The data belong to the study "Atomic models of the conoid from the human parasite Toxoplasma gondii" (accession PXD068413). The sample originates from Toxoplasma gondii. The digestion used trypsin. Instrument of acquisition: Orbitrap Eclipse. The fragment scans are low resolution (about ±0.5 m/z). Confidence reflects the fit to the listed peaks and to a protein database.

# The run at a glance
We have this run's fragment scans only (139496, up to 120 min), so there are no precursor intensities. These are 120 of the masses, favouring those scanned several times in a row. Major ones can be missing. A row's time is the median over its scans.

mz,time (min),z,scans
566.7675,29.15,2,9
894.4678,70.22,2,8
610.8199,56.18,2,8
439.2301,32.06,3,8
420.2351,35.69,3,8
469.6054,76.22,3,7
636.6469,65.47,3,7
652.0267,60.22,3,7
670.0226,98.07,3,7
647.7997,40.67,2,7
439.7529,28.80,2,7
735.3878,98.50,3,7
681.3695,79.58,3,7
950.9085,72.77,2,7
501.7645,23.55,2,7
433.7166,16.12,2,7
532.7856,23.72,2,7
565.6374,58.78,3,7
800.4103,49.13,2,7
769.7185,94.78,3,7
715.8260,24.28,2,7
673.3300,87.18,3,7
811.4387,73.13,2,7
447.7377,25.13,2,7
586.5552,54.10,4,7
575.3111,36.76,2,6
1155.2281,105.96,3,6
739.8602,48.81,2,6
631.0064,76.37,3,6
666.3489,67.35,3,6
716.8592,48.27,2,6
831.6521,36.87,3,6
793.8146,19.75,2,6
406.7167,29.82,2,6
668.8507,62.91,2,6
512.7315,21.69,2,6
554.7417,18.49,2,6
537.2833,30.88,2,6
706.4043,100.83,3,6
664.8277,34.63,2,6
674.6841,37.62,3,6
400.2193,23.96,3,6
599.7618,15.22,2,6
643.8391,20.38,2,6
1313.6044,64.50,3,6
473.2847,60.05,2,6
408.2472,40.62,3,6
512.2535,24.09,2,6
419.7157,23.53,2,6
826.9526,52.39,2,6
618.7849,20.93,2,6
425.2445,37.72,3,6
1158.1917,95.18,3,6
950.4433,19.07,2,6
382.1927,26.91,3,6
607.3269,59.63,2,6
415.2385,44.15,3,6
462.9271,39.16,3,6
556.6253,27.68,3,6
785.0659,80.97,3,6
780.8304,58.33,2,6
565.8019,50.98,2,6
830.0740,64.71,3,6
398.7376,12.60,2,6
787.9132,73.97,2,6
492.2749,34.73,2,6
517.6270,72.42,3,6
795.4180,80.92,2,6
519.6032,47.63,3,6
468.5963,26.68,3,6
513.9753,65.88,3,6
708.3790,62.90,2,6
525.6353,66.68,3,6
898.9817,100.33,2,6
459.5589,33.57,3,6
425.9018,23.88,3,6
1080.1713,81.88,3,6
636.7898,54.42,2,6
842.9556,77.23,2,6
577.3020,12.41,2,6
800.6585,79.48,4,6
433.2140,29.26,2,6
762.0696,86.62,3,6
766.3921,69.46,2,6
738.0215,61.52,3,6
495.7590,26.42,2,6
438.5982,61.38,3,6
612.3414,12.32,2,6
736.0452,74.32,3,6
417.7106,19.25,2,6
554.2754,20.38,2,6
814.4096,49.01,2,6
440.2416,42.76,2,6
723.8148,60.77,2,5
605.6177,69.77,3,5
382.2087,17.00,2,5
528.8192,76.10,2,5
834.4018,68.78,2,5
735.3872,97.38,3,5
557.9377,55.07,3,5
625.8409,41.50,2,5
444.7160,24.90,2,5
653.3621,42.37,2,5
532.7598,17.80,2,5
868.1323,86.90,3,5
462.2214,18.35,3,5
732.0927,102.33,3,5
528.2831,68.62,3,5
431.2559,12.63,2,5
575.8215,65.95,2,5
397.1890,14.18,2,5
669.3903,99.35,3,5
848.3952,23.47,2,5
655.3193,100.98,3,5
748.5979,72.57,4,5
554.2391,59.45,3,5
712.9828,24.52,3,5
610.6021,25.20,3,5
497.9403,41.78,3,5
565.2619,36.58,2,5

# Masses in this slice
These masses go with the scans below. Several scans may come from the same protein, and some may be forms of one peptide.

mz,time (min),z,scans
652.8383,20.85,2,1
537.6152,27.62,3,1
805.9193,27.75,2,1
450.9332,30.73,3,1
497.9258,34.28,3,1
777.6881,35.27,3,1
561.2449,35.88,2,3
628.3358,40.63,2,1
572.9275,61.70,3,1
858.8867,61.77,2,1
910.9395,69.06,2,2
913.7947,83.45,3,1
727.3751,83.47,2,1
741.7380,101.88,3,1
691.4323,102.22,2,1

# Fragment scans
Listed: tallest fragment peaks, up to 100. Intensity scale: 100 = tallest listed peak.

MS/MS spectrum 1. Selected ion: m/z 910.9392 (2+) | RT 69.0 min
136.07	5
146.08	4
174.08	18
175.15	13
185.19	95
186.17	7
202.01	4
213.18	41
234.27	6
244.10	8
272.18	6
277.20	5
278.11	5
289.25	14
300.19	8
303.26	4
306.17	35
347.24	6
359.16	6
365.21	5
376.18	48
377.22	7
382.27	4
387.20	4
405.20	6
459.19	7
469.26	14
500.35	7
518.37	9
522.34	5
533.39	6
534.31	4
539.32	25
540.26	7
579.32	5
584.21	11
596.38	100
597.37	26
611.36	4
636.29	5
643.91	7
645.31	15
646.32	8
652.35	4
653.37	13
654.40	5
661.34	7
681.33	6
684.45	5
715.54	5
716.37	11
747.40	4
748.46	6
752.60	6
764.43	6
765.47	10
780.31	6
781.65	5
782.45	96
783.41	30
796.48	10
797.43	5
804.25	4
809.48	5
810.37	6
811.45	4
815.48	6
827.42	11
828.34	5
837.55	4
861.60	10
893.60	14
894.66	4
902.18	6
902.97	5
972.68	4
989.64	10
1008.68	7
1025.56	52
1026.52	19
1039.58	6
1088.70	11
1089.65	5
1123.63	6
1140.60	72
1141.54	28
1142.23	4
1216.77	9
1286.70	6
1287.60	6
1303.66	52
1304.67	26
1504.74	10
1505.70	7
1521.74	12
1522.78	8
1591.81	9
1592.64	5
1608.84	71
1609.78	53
Ion assignments: nothing assigned
Top hit: not identified

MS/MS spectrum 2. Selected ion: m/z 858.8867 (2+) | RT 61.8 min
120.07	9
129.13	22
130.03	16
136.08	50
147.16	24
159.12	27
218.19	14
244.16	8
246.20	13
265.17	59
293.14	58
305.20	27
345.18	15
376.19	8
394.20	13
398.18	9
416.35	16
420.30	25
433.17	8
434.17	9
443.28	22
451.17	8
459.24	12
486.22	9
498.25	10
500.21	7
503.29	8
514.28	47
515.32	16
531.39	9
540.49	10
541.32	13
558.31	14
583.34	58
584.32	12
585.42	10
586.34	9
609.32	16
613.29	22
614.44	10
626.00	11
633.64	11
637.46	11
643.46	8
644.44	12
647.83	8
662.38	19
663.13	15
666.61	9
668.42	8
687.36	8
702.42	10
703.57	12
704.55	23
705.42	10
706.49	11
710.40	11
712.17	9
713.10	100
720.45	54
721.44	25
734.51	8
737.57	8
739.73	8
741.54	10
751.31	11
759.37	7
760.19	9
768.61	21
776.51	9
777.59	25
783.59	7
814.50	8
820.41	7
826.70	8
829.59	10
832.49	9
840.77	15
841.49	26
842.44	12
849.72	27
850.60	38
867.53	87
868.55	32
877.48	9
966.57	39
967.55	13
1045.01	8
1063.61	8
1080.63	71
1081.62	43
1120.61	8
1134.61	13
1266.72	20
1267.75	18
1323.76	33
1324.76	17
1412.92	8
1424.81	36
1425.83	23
Ion assignments: 147.16 y1 +K, 218.19 y2 +A, 305.20 y3 +S, 420.30 y4 +D, 583.34 y5 +Y, 720.45 y6 +H, 867.53 y7 +F, 966.57 y8 +V, 1080.63 y9 +N, 1266.72 y10 +W, 1323.76 y11 +G, 662.38 y11^2+, 1424.81 y12 +T, 713.10 y12^2+, 293.14 b2 +YE, 394.20 b3 +T, 451.17 b4 +G, 637.46 b5 +W, 751.31 b6 +N, 1134.61 b9 +VFH, 129.13 y1-H2O, 702.42 y6-H2O, 1063.61 y9-NH3, 376.19 b3-H2O, 433.17 b4-H2O, 734.51 b6-NH3, 832.49 b7-H2O, 265.17 a2, 609.32 a5, 120.07 imm. F, 159.12 imm. W, 584.32 y5 M+1, 721.44 y6 M+1, 868.55 y7 M+1, 967.55 y8 M+1, 1081.62 y9 M+1, 1267.75 y10 M+1, 1324.76 y11 M+1, 1425.83 y12 M+1
Top hit: YETGWNVFHYDSAK
ID confidence: very strong, 99%

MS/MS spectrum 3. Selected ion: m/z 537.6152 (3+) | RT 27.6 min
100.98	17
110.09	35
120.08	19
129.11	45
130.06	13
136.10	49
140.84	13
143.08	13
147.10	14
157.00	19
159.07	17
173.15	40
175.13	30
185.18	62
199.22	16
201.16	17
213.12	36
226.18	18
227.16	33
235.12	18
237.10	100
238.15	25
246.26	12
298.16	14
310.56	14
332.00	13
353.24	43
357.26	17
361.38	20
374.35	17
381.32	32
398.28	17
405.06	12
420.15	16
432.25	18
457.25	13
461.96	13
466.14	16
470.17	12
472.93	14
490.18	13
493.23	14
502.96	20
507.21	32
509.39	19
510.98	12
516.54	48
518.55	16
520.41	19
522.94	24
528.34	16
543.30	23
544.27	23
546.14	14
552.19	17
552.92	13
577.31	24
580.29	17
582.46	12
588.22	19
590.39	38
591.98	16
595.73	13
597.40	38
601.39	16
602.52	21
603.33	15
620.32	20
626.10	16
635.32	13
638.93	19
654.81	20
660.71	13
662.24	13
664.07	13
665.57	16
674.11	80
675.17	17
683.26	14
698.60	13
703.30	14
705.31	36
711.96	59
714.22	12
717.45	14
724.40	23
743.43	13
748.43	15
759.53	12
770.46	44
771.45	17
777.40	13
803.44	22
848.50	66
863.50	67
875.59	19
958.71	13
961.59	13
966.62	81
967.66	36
Ion assignments: 175.13 y1 +R, 361.38 y3 +GE, 432.25 y4 +A, 770.46 y7 +PLQ, 966.62 y9 +PV, 674.11 y13^2+, 590.39 b11^2+, 626.10 b12^2+ +A, 237.10 a2, 110.09 imm. H, 136.10 imm. Y, 771.45 y7 M+1, 967.66 y9 M+1
Top hit: TYATAHPVPLQAGER
ID confidence: very strong, 98%

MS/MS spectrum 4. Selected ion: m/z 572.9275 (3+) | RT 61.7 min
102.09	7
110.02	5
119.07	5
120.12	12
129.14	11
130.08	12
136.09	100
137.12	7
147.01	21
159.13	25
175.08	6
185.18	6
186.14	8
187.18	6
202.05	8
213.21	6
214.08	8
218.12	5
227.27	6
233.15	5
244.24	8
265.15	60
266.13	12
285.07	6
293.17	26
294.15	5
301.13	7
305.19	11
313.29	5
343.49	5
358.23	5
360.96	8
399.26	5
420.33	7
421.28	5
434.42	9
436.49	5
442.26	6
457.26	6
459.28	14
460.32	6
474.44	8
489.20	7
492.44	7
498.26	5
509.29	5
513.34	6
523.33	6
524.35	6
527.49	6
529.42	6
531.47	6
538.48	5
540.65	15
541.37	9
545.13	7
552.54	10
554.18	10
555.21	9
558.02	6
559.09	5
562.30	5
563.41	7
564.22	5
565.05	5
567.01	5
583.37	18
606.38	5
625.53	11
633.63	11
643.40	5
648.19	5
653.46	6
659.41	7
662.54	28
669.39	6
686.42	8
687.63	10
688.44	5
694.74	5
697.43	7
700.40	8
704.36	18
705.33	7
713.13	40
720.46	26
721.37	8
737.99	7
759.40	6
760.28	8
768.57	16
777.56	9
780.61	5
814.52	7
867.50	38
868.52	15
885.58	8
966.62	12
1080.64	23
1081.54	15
The same neutral mass as scan 2, in a different charge state and at about the same time. Recurring here: that scan's y4, y5, y6, y7, y8, y9, y11^2+ and y12^2+.
Ion assignments: 305.19 y3 +SAK, 420.33 y4 +D, 583.37 y5 +Y, 720.46 y6 +H, 867.50 y7 +F, 434.42 y7^2+, 966.62 y8 +V, 1080.64 y9 +N, 540.65 y9^2+, 662.54 y11^2+ +GW, 713.13 y12^2+ +T, 293.17 b2 +YE, 129.14 y1-H2O, 130.08 y1-NH3, 768.57 y13-H2O^2+, 265.15 a2, 360.96 y6^2+ or y9^3+, 120.12 imm. F, 136.09 imm. Y, 159.13 imm. W, 721.37 y6 M+1, 868.52 y7 M+1, 1081.54 y9 M+1
Top hit: YETGWNVFHYDSAK
ID confidence: very strong, 99%

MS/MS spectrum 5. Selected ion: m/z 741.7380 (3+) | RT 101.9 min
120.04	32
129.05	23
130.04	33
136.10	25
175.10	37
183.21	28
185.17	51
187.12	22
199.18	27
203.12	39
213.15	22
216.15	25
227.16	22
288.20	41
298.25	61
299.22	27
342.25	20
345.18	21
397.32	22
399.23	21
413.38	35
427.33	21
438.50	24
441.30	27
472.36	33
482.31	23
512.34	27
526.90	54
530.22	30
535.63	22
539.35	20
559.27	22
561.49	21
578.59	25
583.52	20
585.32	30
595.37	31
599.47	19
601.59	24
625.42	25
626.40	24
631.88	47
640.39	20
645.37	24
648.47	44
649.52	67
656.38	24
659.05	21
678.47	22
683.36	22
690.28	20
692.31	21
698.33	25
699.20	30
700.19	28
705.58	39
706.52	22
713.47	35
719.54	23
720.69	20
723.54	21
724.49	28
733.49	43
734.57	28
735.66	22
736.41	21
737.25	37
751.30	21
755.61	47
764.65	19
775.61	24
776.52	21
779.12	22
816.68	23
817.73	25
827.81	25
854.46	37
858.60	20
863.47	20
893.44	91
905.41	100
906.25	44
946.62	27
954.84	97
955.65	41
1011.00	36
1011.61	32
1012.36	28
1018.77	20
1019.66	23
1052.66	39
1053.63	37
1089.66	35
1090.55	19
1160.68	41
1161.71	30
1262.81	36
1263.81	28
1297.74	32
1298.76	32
Ion assignments: 288.20 y2 +LR, 561.49 y5 +ASD, 648.47 y6 +S, 1089.66 y10, 1160.68 y11 +A, 1297.74 y12 +H, 649.52 y12^2+, 699.20 y13^2+ +V, 755.61 y14^2+ +L, 905.41 y17^2+ +DAL, 954.84 y18^2+ +V, 1011.00 y19^2+ +L, 203.12 b2 +TT, 530.22 b5 +LVD, 724.49 b14^2+, 185.17 b2-H2O, 298.25 b3-H2O, 397.32 b4-H2O, 512.34 b5-H2O, 659.05 b13-H2O^2+, 858.60 b17-H2O^2+, 175.10 y1 or a2, 1090.55 y10 M+1, 1161.71 y11 M+1, 1298.76 y12 M+1
Top hit: TTLVDALLVHAAELQSASDLR
ID confidence: very strong, 99%

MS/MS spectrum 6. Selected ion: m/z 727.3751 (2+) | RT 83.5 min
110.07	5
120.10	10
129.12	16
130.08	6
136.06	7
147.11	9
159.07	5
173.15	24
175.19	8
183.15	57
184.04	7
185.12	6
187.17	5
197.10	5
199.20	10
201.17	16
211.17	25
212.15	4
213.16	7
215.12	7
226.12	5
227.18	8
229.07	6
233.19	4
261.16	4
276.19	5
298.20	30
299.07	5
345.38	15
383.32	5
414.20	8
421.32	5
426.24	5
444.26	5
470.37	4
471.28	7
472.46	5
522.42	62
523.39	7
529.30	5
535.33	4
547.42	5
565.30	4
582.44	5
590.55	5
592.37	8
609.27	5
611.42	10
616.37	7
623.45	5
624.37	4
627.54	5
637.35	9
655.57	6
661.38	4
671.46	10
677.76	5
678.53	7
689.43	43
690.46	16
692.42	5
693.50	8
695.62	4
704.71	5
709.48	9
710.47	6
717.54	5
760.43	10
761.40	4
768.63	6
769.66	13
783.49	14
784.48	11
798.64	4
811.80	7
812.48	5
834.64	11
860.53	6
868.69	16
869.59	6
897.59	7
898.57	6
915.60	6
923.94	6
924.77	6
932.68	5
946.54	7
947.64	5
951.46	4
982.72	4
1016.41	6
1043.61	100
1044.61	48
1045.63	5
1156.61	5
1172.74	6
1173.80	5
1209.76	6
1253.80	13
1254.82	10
Ion assignments: 147.11 y1 +K, 522.42 y4 +DFL, 623.45 y5 +T, 783.49 y6 +C[+57.0215], 946.54 y7 +Y, 1043.61 y8 +P, 1156.61 y9 +I, 1253.80 y10 +P, 201.17 b2 +SL, 298.20 b3 +P, 671.46 b6 +IPY, 932.68 b8 +C[+57.0215]T, 129.12 y1-H2O, 183.15 b2-H2O, 173.15 a2, 120.10 imm. F, 523.39 y4 M+1, 947.64 y7 M+1, 1044.61 y8 M+1, 1254.82 y10 M+1
Top hit: SLPIPYC[+57.0215]TDFLK
ID confidence: strong, 95%

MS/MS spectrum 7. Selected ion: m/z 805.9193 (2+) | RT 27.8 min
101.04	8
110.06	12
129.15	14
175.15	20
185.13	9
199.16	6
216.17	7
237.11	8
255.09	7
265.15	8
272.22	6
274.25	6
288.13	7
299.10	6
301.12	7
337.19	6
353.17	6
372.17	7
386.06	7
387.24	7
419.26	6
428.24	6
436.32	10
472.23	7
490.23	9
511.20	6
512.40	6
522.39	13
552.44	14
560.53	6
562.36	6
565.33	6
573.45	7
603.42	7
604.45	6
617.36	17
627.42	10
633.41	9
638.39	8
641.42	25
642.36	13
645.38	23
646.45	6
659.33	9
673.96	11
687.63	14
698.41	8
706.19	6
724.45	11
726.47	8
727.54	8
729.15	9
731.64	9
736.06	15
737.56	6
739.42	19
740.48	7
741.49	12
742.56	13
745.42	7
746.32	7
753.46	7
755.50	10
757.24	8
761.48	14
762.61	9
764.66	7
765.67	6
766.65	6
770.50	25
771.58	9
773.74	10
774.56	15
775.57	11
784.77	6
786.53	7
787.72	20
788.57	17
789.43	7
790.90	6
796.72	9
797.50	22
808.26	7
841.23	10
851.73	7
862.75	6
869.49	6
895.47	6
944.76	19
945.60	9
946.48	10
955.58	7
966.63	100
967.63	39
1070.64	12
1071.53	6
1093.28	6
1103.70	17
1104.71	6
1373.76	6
The same neutral mass as scan 3, in a different charge state and at about the same time. Shared peaks include scan 3's y1, y7, y9 and y13^2+.
Ion assignments: 175.15 y1 +R, 770.50 y7, 869.49 y8 +V, 966.63 y9 +P, 1103.70 y10 +H, 552.44 y10^2+, 638.39 y12^2+ +TA, 673.96 y13^2+ +A, 755.50 y14^2+ +Y, 265.15 b2 +TY, 645.38 b6, 742.56 b7 +P, 753.46 y7-NH3, 419.26 b4-H2O, 490.23 b5-H2O, 627.42 b6-H2O, 724.45 b7-H2O, 237.11 a2, 617.36 a6, 110.06 imm. H, 646.45 b6 M+1, 771.58 y7 M+1, 967.63 y9 M+1, 1104.71 y10 M+1
Top hit: TYATAHPVPLQAGER
ID confidence: very strong, 99%

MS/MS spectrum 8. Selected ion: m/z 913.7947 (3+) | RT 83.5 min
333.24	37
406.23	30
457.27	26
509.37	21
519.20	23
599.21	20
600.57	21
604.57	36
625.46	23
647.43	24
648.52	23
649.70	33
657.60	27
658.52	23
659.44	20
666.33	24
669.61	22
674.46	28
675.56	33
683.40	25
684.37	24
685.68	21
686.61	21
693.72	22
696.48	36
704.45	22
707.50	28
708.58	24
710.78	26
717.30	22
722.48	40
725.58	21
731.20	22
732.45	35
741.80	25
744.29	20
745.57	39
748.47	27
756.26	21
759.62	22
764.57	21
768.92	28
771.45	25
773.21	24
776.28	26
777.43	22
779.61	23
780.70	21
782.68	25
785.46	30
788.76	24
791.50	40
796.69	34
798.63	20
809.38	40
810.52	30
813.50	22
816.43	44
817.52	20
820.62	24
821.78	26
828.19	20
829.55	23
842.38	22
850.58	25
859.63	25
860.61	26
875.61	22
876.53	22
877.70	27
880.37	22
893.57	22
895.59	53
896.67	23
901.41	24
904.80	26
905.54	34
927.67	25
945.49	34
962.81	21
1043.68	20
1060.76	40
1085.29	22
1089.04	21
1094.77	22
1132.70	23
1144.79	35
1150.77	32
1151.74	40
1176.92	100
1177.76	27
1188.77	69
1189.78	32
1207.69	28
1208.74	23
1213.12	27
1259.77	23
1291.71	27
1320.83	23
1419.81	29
Ion assignments: 333.24 y3 +ASR, 674.46 y6 +ELV, 745.57 y7 +A, 816.43 y8 +A, 945.49 y9 +E, 1060.76 y10 +D, 1188.77 y12 +GA, 1259.77 y13 +A, 1419.81 y14 +C[+57.0215], 880.37 y17^2+ +LLL, 1176.92 y22^2+, 1094.77 b11, 1207.69 b12 +L, 604.57 b12^2+, 1320.83 b13 +L, 962.81 b19^2+, 817.52 y8 M+1, 1189.78 y12 M+1, 1208.74 b12 M+1
Top hit: GSTAAPPRQDLLLC[+57.0215]AGADEAAELVASR
ID confidence: very strong, 99%

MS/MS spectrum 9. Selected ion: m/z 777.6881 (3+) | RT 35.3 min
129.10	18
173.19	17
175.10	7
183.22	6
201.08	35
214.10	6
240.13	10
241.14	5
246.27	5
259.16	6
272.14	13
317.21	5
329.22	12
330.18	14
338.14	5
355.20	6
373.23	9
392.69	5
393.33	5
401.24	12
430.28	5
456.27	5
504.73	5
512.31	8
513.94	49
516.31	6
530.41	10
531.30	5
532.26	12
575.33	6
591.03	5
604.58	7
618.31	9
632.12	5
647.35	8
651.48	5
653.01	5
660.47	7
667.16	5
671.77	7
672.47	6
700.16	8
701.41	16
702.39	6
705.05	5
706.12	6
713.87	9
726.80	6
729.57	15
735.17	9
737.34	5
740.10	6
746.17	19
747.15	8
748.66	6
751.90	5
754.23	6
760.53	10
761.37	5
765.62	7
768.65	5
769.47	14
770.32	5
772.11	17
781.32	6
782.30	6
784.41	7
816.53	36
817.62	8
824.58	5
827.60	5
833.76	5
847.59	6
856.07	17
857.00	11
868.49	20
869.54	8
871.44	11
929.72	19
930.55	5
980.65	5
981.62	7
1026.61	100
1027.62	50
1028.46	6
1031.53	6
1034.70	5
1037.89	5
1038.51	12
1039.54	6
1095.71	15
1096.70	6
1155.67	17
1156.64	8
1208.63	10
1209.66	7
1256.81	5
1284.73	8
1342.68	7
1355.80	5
Ion assignments: 175.10 y1 +R, 532.26 y6, 647.35 y7 +D, 784.41 y8 +H, 871.44 y9 +S, 1208.63 y12 +SSY, 705.05 y14^2+ +SL, 827.60 y17^2+ +TGS, 856.07 y18^2+ +G, 929.72 y19^2+ +F, 214.10 y2-H2O, 240.13 b2-H2O, 355.20 b3-H2O, 456.27 b4-H2O, 373.23 b3 or y4-NH3, 1209.66 y12 M+1
Top hit: EKDTFGTGSSLSSYSHDAAGTGR
ID confidence: very strong, 99%

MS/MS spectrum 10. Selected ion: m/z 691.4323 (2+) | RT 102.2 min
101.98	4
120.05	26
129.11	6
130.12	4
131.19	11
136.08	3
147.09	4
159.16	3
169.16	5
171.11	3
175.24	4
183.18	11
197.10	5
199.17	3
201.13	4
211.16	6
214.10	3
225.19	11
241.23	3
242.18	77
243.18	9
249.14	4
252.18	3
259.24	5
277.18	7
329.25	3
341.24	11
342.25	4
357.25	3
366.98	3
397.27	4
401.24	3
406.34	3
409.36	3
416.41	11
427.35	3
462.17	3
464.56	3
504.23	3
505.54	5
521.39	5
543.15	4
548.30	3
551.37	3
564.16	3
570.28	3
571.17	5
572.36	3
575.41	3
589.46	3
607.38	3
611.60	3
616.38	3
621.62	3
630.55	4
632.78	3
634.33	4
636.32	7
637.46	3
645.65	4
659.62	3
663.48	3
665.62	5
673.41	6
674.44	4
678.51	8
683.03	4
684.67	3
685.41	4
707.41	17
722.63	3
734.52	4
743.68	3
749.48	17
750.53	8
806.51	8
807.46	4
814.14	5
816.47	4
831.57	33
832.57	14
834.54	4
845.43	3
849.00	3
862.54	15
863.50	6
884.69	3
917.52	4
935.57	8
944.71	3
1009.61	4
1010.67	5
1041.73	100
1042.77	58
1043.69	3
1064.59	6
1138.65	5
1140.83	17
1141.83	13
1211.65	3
Ion assignments: 175.24 y1 +R, 734.52 y6, 831.57 y7 +P, 416.41 y7^2+, 944.71 y8 +I, 1041.73 y9 +P, 1140.83 y10 +V, 242.18 b2 +LQ, 341.24 b3 +V, 551.37 b5 +PI, 834.54 b8 +PSV, 225.19 b2-NH3, 816.47 b8-H2O, 707.41 a7, 806.51 a8, 120.05 imm. F, 832.57 y7 M+1, 1042.77 y9 M+1, 1141.83 y10 M+1
Top hit: LQVPIPSVLLFR
ID confidence: very strong, 99%

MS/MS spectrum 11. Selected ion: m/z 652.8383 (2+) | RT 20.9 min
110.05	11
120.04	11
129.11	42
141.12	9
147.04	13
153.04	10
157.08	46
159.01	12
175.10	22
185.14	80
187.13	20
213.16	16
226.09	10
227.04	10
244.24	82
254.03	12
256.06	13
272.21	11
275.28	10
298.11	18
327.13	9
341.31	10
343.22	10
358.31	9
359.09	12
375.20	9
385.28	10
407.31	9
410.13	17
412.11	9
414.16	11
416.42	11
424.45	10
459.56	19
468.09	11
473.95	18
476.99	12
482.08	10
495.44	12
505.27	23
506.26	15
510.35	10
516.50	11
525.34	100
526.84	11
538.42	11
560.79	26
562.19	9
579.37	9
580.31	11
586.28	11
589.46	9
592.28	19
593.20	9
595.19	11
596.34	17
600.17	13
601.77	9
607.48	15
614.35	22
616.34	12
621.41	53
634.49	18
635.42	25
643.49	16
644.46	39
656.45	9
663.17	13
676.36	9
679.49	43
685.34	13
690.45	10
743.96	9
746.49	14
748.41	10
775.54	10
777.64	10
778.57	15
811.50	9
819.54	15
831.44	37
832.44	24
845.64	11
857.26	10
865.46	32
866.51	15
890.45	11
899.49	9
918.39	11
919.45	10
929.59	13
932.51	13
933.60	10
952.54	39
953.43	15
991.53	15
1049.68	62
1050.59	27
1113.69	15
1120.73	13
Ion assignments: 147.04 y1 +K, 505.27 y5, 592.28 y6 +S, 679.49 y7 +S, 778.57 y8 +V, 865.46 y9 +S, 952.54 y10 +S, 1049.68 y11 +P, 525.34 y11^2+, 560.79 y12^2+ +A, 596.34 y13^2+ +A, 185.14 b2 +LA, 129.11 y1-H2O, 157.08 a2, 593.20 y6 M+1, 866.51 y9 M+1, 953.43 y10 M+1, 1050.59 y11 M+1
Top hit: LAAPSSVSSPSSSK
ID confidence: very strong, 99%

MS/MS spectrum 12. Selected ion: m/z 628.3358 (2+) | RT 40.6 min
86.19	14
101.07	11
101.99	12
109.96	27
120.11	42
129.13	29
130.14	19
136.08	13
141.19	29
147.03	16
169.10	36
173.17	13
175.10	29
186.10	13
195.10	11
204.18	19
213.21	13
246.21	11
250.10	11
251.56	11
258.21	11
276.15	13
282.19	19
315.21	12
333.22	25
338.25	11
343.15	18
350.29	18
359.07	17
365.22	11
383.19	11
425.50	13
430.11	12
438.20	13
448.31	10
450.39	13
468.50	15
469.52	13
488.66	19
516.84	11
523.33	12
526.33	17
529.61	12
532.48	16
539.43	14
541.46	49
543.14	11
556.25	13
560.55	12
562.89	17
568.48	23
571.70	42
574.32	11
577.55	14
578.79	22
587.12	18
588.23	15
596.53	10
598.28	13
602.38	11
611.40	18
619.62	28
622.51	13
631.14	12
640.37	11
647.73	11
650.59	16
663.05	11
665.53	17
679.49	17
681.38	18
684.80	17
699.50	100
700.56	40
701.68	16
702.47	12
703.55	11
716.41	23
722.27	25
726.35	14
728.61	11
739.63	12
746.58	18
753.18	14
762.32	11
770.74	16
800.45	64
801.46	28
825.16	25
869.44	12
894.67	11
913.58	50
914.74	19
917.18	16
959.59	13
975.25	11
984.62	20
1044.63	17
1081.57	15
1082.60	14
Ion assignments: 246.21 y2 +AR, 602.38 y5 +QDI, 699.50 y6 +P, 800.45 y7 +T, 913.58 y8 +L, 984.62 y9 +A, 541.46 y10^2+ +P, 343.15 b4, 681.38 y6-H2O, 438.20 b5-H2O, 147.03 a2, 315.21 a4, 175.10 b2 or y1, 1081.57 b11 or y10, 619.62 p-H2O^2+, 86.19 imm. L/I, 700.56 y6 M+1, 801.46 y7 M+1, 914.74 y8 M+1
Top hit: SSPALTPQDIAR
ID confidence: very strong, 99%

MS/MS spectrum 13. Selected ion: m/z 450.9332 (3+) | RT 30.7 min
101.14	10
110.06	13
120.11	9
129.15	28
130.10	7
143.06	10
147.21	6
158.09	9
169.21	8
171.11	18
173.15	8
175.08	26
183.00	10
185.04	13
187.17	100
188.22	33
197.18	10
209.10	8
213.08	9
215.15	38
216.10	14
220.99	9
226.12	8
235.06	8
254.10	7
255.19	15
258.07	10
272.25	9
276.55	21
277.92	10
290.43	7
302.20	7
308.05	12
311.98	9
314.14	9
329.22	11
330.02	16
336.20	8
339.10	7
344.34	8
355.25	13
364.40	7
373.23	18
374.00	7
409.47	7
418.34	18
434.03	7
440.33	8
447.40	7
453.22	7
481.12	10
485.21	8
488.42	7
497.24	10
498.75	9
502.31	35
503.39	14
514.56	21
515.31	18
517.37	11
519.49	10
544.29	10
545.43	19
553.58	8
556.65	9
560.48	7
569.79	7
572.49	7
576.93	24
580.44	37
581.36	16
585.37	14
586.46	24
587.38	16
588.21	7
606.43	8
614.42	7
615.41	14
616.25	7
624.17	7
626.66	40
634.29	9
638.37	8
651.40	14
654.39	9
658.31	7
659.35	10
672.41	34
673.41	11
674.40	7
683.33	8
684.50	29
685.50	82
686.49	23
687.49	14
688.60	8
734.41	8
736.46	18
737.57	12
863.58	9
Ion assignments: 175.08 y1 +R, 272.25 y2 +P, 373.23 y3 +T, 187.17 y3^2+, 502.31 y4 +E, 615.41 y5 +L, 672.41 y6 +G, 498.75 y9^2+ +PQV, 576.93 y10^2+ +R, 626.66 y11^2+ +V, 355.25 b3 +VVR, 580.44 b5 +PQ, 736.46 b7 +VG, 158.09 y1-NH3, 255.19 y2-NH3, 485.21 y4-NH3, 503.39 y4 M+1, 581.36 b5 M+1, 616.25 y5 M+1, 673.41 y6 M+1
Top hit: VVRPQVGLETPR
ID confidence: very strong, 99%

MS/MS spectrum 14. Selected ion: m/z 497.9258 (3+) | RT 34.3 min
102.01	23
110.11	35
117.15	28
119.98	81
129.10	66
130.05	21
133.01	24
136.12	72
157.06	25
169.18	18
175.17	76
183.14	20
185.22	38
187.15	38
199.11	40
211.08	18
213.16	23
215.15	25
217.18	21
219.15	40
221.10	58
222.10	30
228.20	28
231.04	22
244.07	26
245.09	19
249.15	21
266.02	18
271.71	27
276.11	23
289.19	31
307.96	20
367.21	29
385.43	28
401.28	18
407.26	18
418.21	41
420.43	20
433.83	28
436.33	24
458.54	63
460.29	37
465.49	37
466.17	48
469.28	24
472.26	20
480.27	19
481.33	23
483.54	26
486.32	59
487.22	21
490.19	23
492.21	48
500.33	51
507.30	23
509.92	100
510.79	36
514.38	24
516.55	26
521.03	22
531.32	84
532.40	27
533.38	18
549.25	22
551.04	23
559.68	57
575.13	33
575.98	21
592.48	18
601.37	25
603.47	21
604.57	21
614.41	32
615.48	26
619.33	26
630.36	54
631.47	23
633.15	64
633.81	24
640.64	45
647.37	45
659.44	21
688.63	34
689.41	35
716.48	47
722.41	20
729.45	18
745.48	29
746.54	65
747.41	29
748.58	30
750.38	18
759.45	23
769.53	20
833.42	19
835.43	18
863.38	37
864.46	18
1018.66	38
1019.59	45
Ion assignments: 175.17 y1 +R, 276.11 y2 +T, 486.32 y4 +PL, 614.41 y5 +K, 307.96 y5^2+, 729.45 y6 +D, 1018.66 y8 +C[+57.0215]E, 509.92 y8^2+, 559.68 y9^2+ +V, 633.15 y10^2+ +F, 228.20 b2 +VQ, 659.44 b11^2+, 469.28 y4-NH3, 492.21 p-H2O^3+, 119.98 imm. F, 487.22 y4 M+1
Top hit: VQFVC[+57.0215]EDKPLTR
ID confidence: very strong, 99%

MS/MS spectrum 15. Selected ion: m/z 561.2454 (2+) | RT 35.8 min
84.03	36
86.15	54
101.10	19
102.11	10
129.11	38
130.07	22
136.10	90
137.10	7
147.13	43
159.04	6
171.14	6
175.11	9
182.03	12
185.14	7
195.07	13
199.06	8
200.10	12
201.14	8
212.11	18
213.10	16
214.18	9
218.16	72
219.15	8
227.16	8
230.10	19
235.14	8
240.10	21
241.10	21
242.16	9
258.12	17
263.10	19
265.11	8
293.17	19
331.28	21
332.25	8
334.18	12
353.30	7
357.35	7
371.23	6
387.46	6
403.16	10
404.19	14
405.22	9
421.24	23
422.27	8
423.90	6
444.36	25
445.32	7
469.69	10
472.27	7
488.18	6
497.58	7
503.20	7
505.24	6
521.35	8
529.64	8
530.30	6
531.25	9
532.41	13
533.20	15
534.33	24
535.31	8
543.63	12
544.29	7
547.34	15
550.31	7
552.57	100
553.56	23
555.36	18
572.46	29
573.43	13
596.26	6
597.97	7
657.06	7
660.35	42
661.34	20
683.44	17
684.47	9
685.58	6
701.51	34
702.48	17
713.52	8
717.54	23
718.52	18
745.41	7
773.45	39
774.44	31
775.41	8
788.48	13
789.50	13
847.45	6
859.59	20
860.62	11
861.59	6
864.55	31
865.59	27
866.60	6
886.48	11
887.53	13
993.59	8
Ion assignments: 175.11 y1 +R, 550.31 y5, 864.55 y8 +ADQ, 993.59 y9 +E, 497.58 y9^2+, 258.12 b2 +QE, 444.36 b4 +AD, 572.46 b5 +Q, 773.45 b7 +NS, 532.41 y5-H2O, 847.45 y8-NH3, 240.10 b2-H2O, 241.10 b2-NH3, 555.36 b5-NH3, 101.10 a1, 552.57 p-H2O^2+, 445.32 b4 M+1, 573.43 b5 M+1
Top hit: QEADQNSSSR
ID confidence: moderate, 75%
Runners-up: other - very weak, 25%

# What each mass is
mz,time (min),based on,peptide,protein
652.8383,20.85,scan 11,LAAPSSVSSPSSSK,Seryl-tRNA synthetase (SerRS2) (S8G9T8)
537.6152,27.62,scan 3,TYATAHPVPLQAGER,MIZ/SP-RING zinc finger domain-containing protein (S8GPW1)
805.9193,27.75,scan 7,TYATAHPVPLQAGER,MIZ/SP-RING zinc finger domain-containing protein (S8GPW1)
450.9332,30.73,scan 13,VVRPQVGLETPR,MIZ/SP-RING zinc finger domain-containing protein (S8GPW1)
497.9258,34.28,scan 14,VQFVC[+57.0215]EDKPLTR,Seryl-tRNA synthetase (SerRS2) (S8G9T8)
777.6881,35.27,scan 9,EKDTFGTGSSLSSYSHDAAGTGR,MIZ/SP-RING zinc finger domain-containing protein (S8GPW1)
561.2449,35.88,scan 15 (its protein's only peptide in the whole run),QEADQNSSSR (uncertain),"Uncharacterized protein (S8F0R7), if the peptide is right (rests on one peptide)"
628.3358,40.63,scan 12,SSPALTPQDIAR,Seryl-tRNA synthetase (SerRS2) (S8G9T8)
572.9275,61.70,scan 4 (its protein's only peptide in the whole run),YETGWNVFHYDSAK,Uncharacterized protein (A0A125YHV1) (rests on one peptide)
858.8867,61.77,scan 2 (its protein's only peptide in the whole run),YETGWNVFHYDSAK,Uncharacterized protein (A0A125YHV1) (rests on one peptide)
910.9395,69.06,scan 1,no label,-
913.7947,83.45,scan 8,GSTAAPPRQDLLLC[+57.0215]AGADEAAELVASR,HECT-domain (Ubiquitin-transferase) domain-containing protein (S8F0G4)
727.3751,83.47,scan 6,SLPIPYC[+57.0215]TDFLK,MIZ/SP-RING zinc finger domain-containing protein (S8GPW1)
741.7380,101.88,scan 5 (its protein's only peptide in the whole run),TTLVDALLVHAAELQSASDLR,Elongation factor Tu GTP binding domain-containing protein (A0A125YL12) (rests on one peptide)
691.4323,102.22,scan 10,LQVPIPSVLLFR,Seryl-tRNA synthetase (SerRS2) (S8G9T8)

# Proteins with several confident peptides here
- Scans 3, 6, 7, 9 and 13: 4 peptides of MIZ/SP-RING zinc finger domain-containing protein (TGME49_244910, S8GPW1). These scans cover residues 212-223, 301-315, 394-416 and 1050-1061 of its 1304 residues.
- Scans 10, 11, 12 and 14: 4 peptides of Seryl-tRNA synthetase (SerRS2) (TGME49_271760, S8G9T8). These scans cover residues 80-93, 489-500, 513-524 and 623-634 of its 853 residues.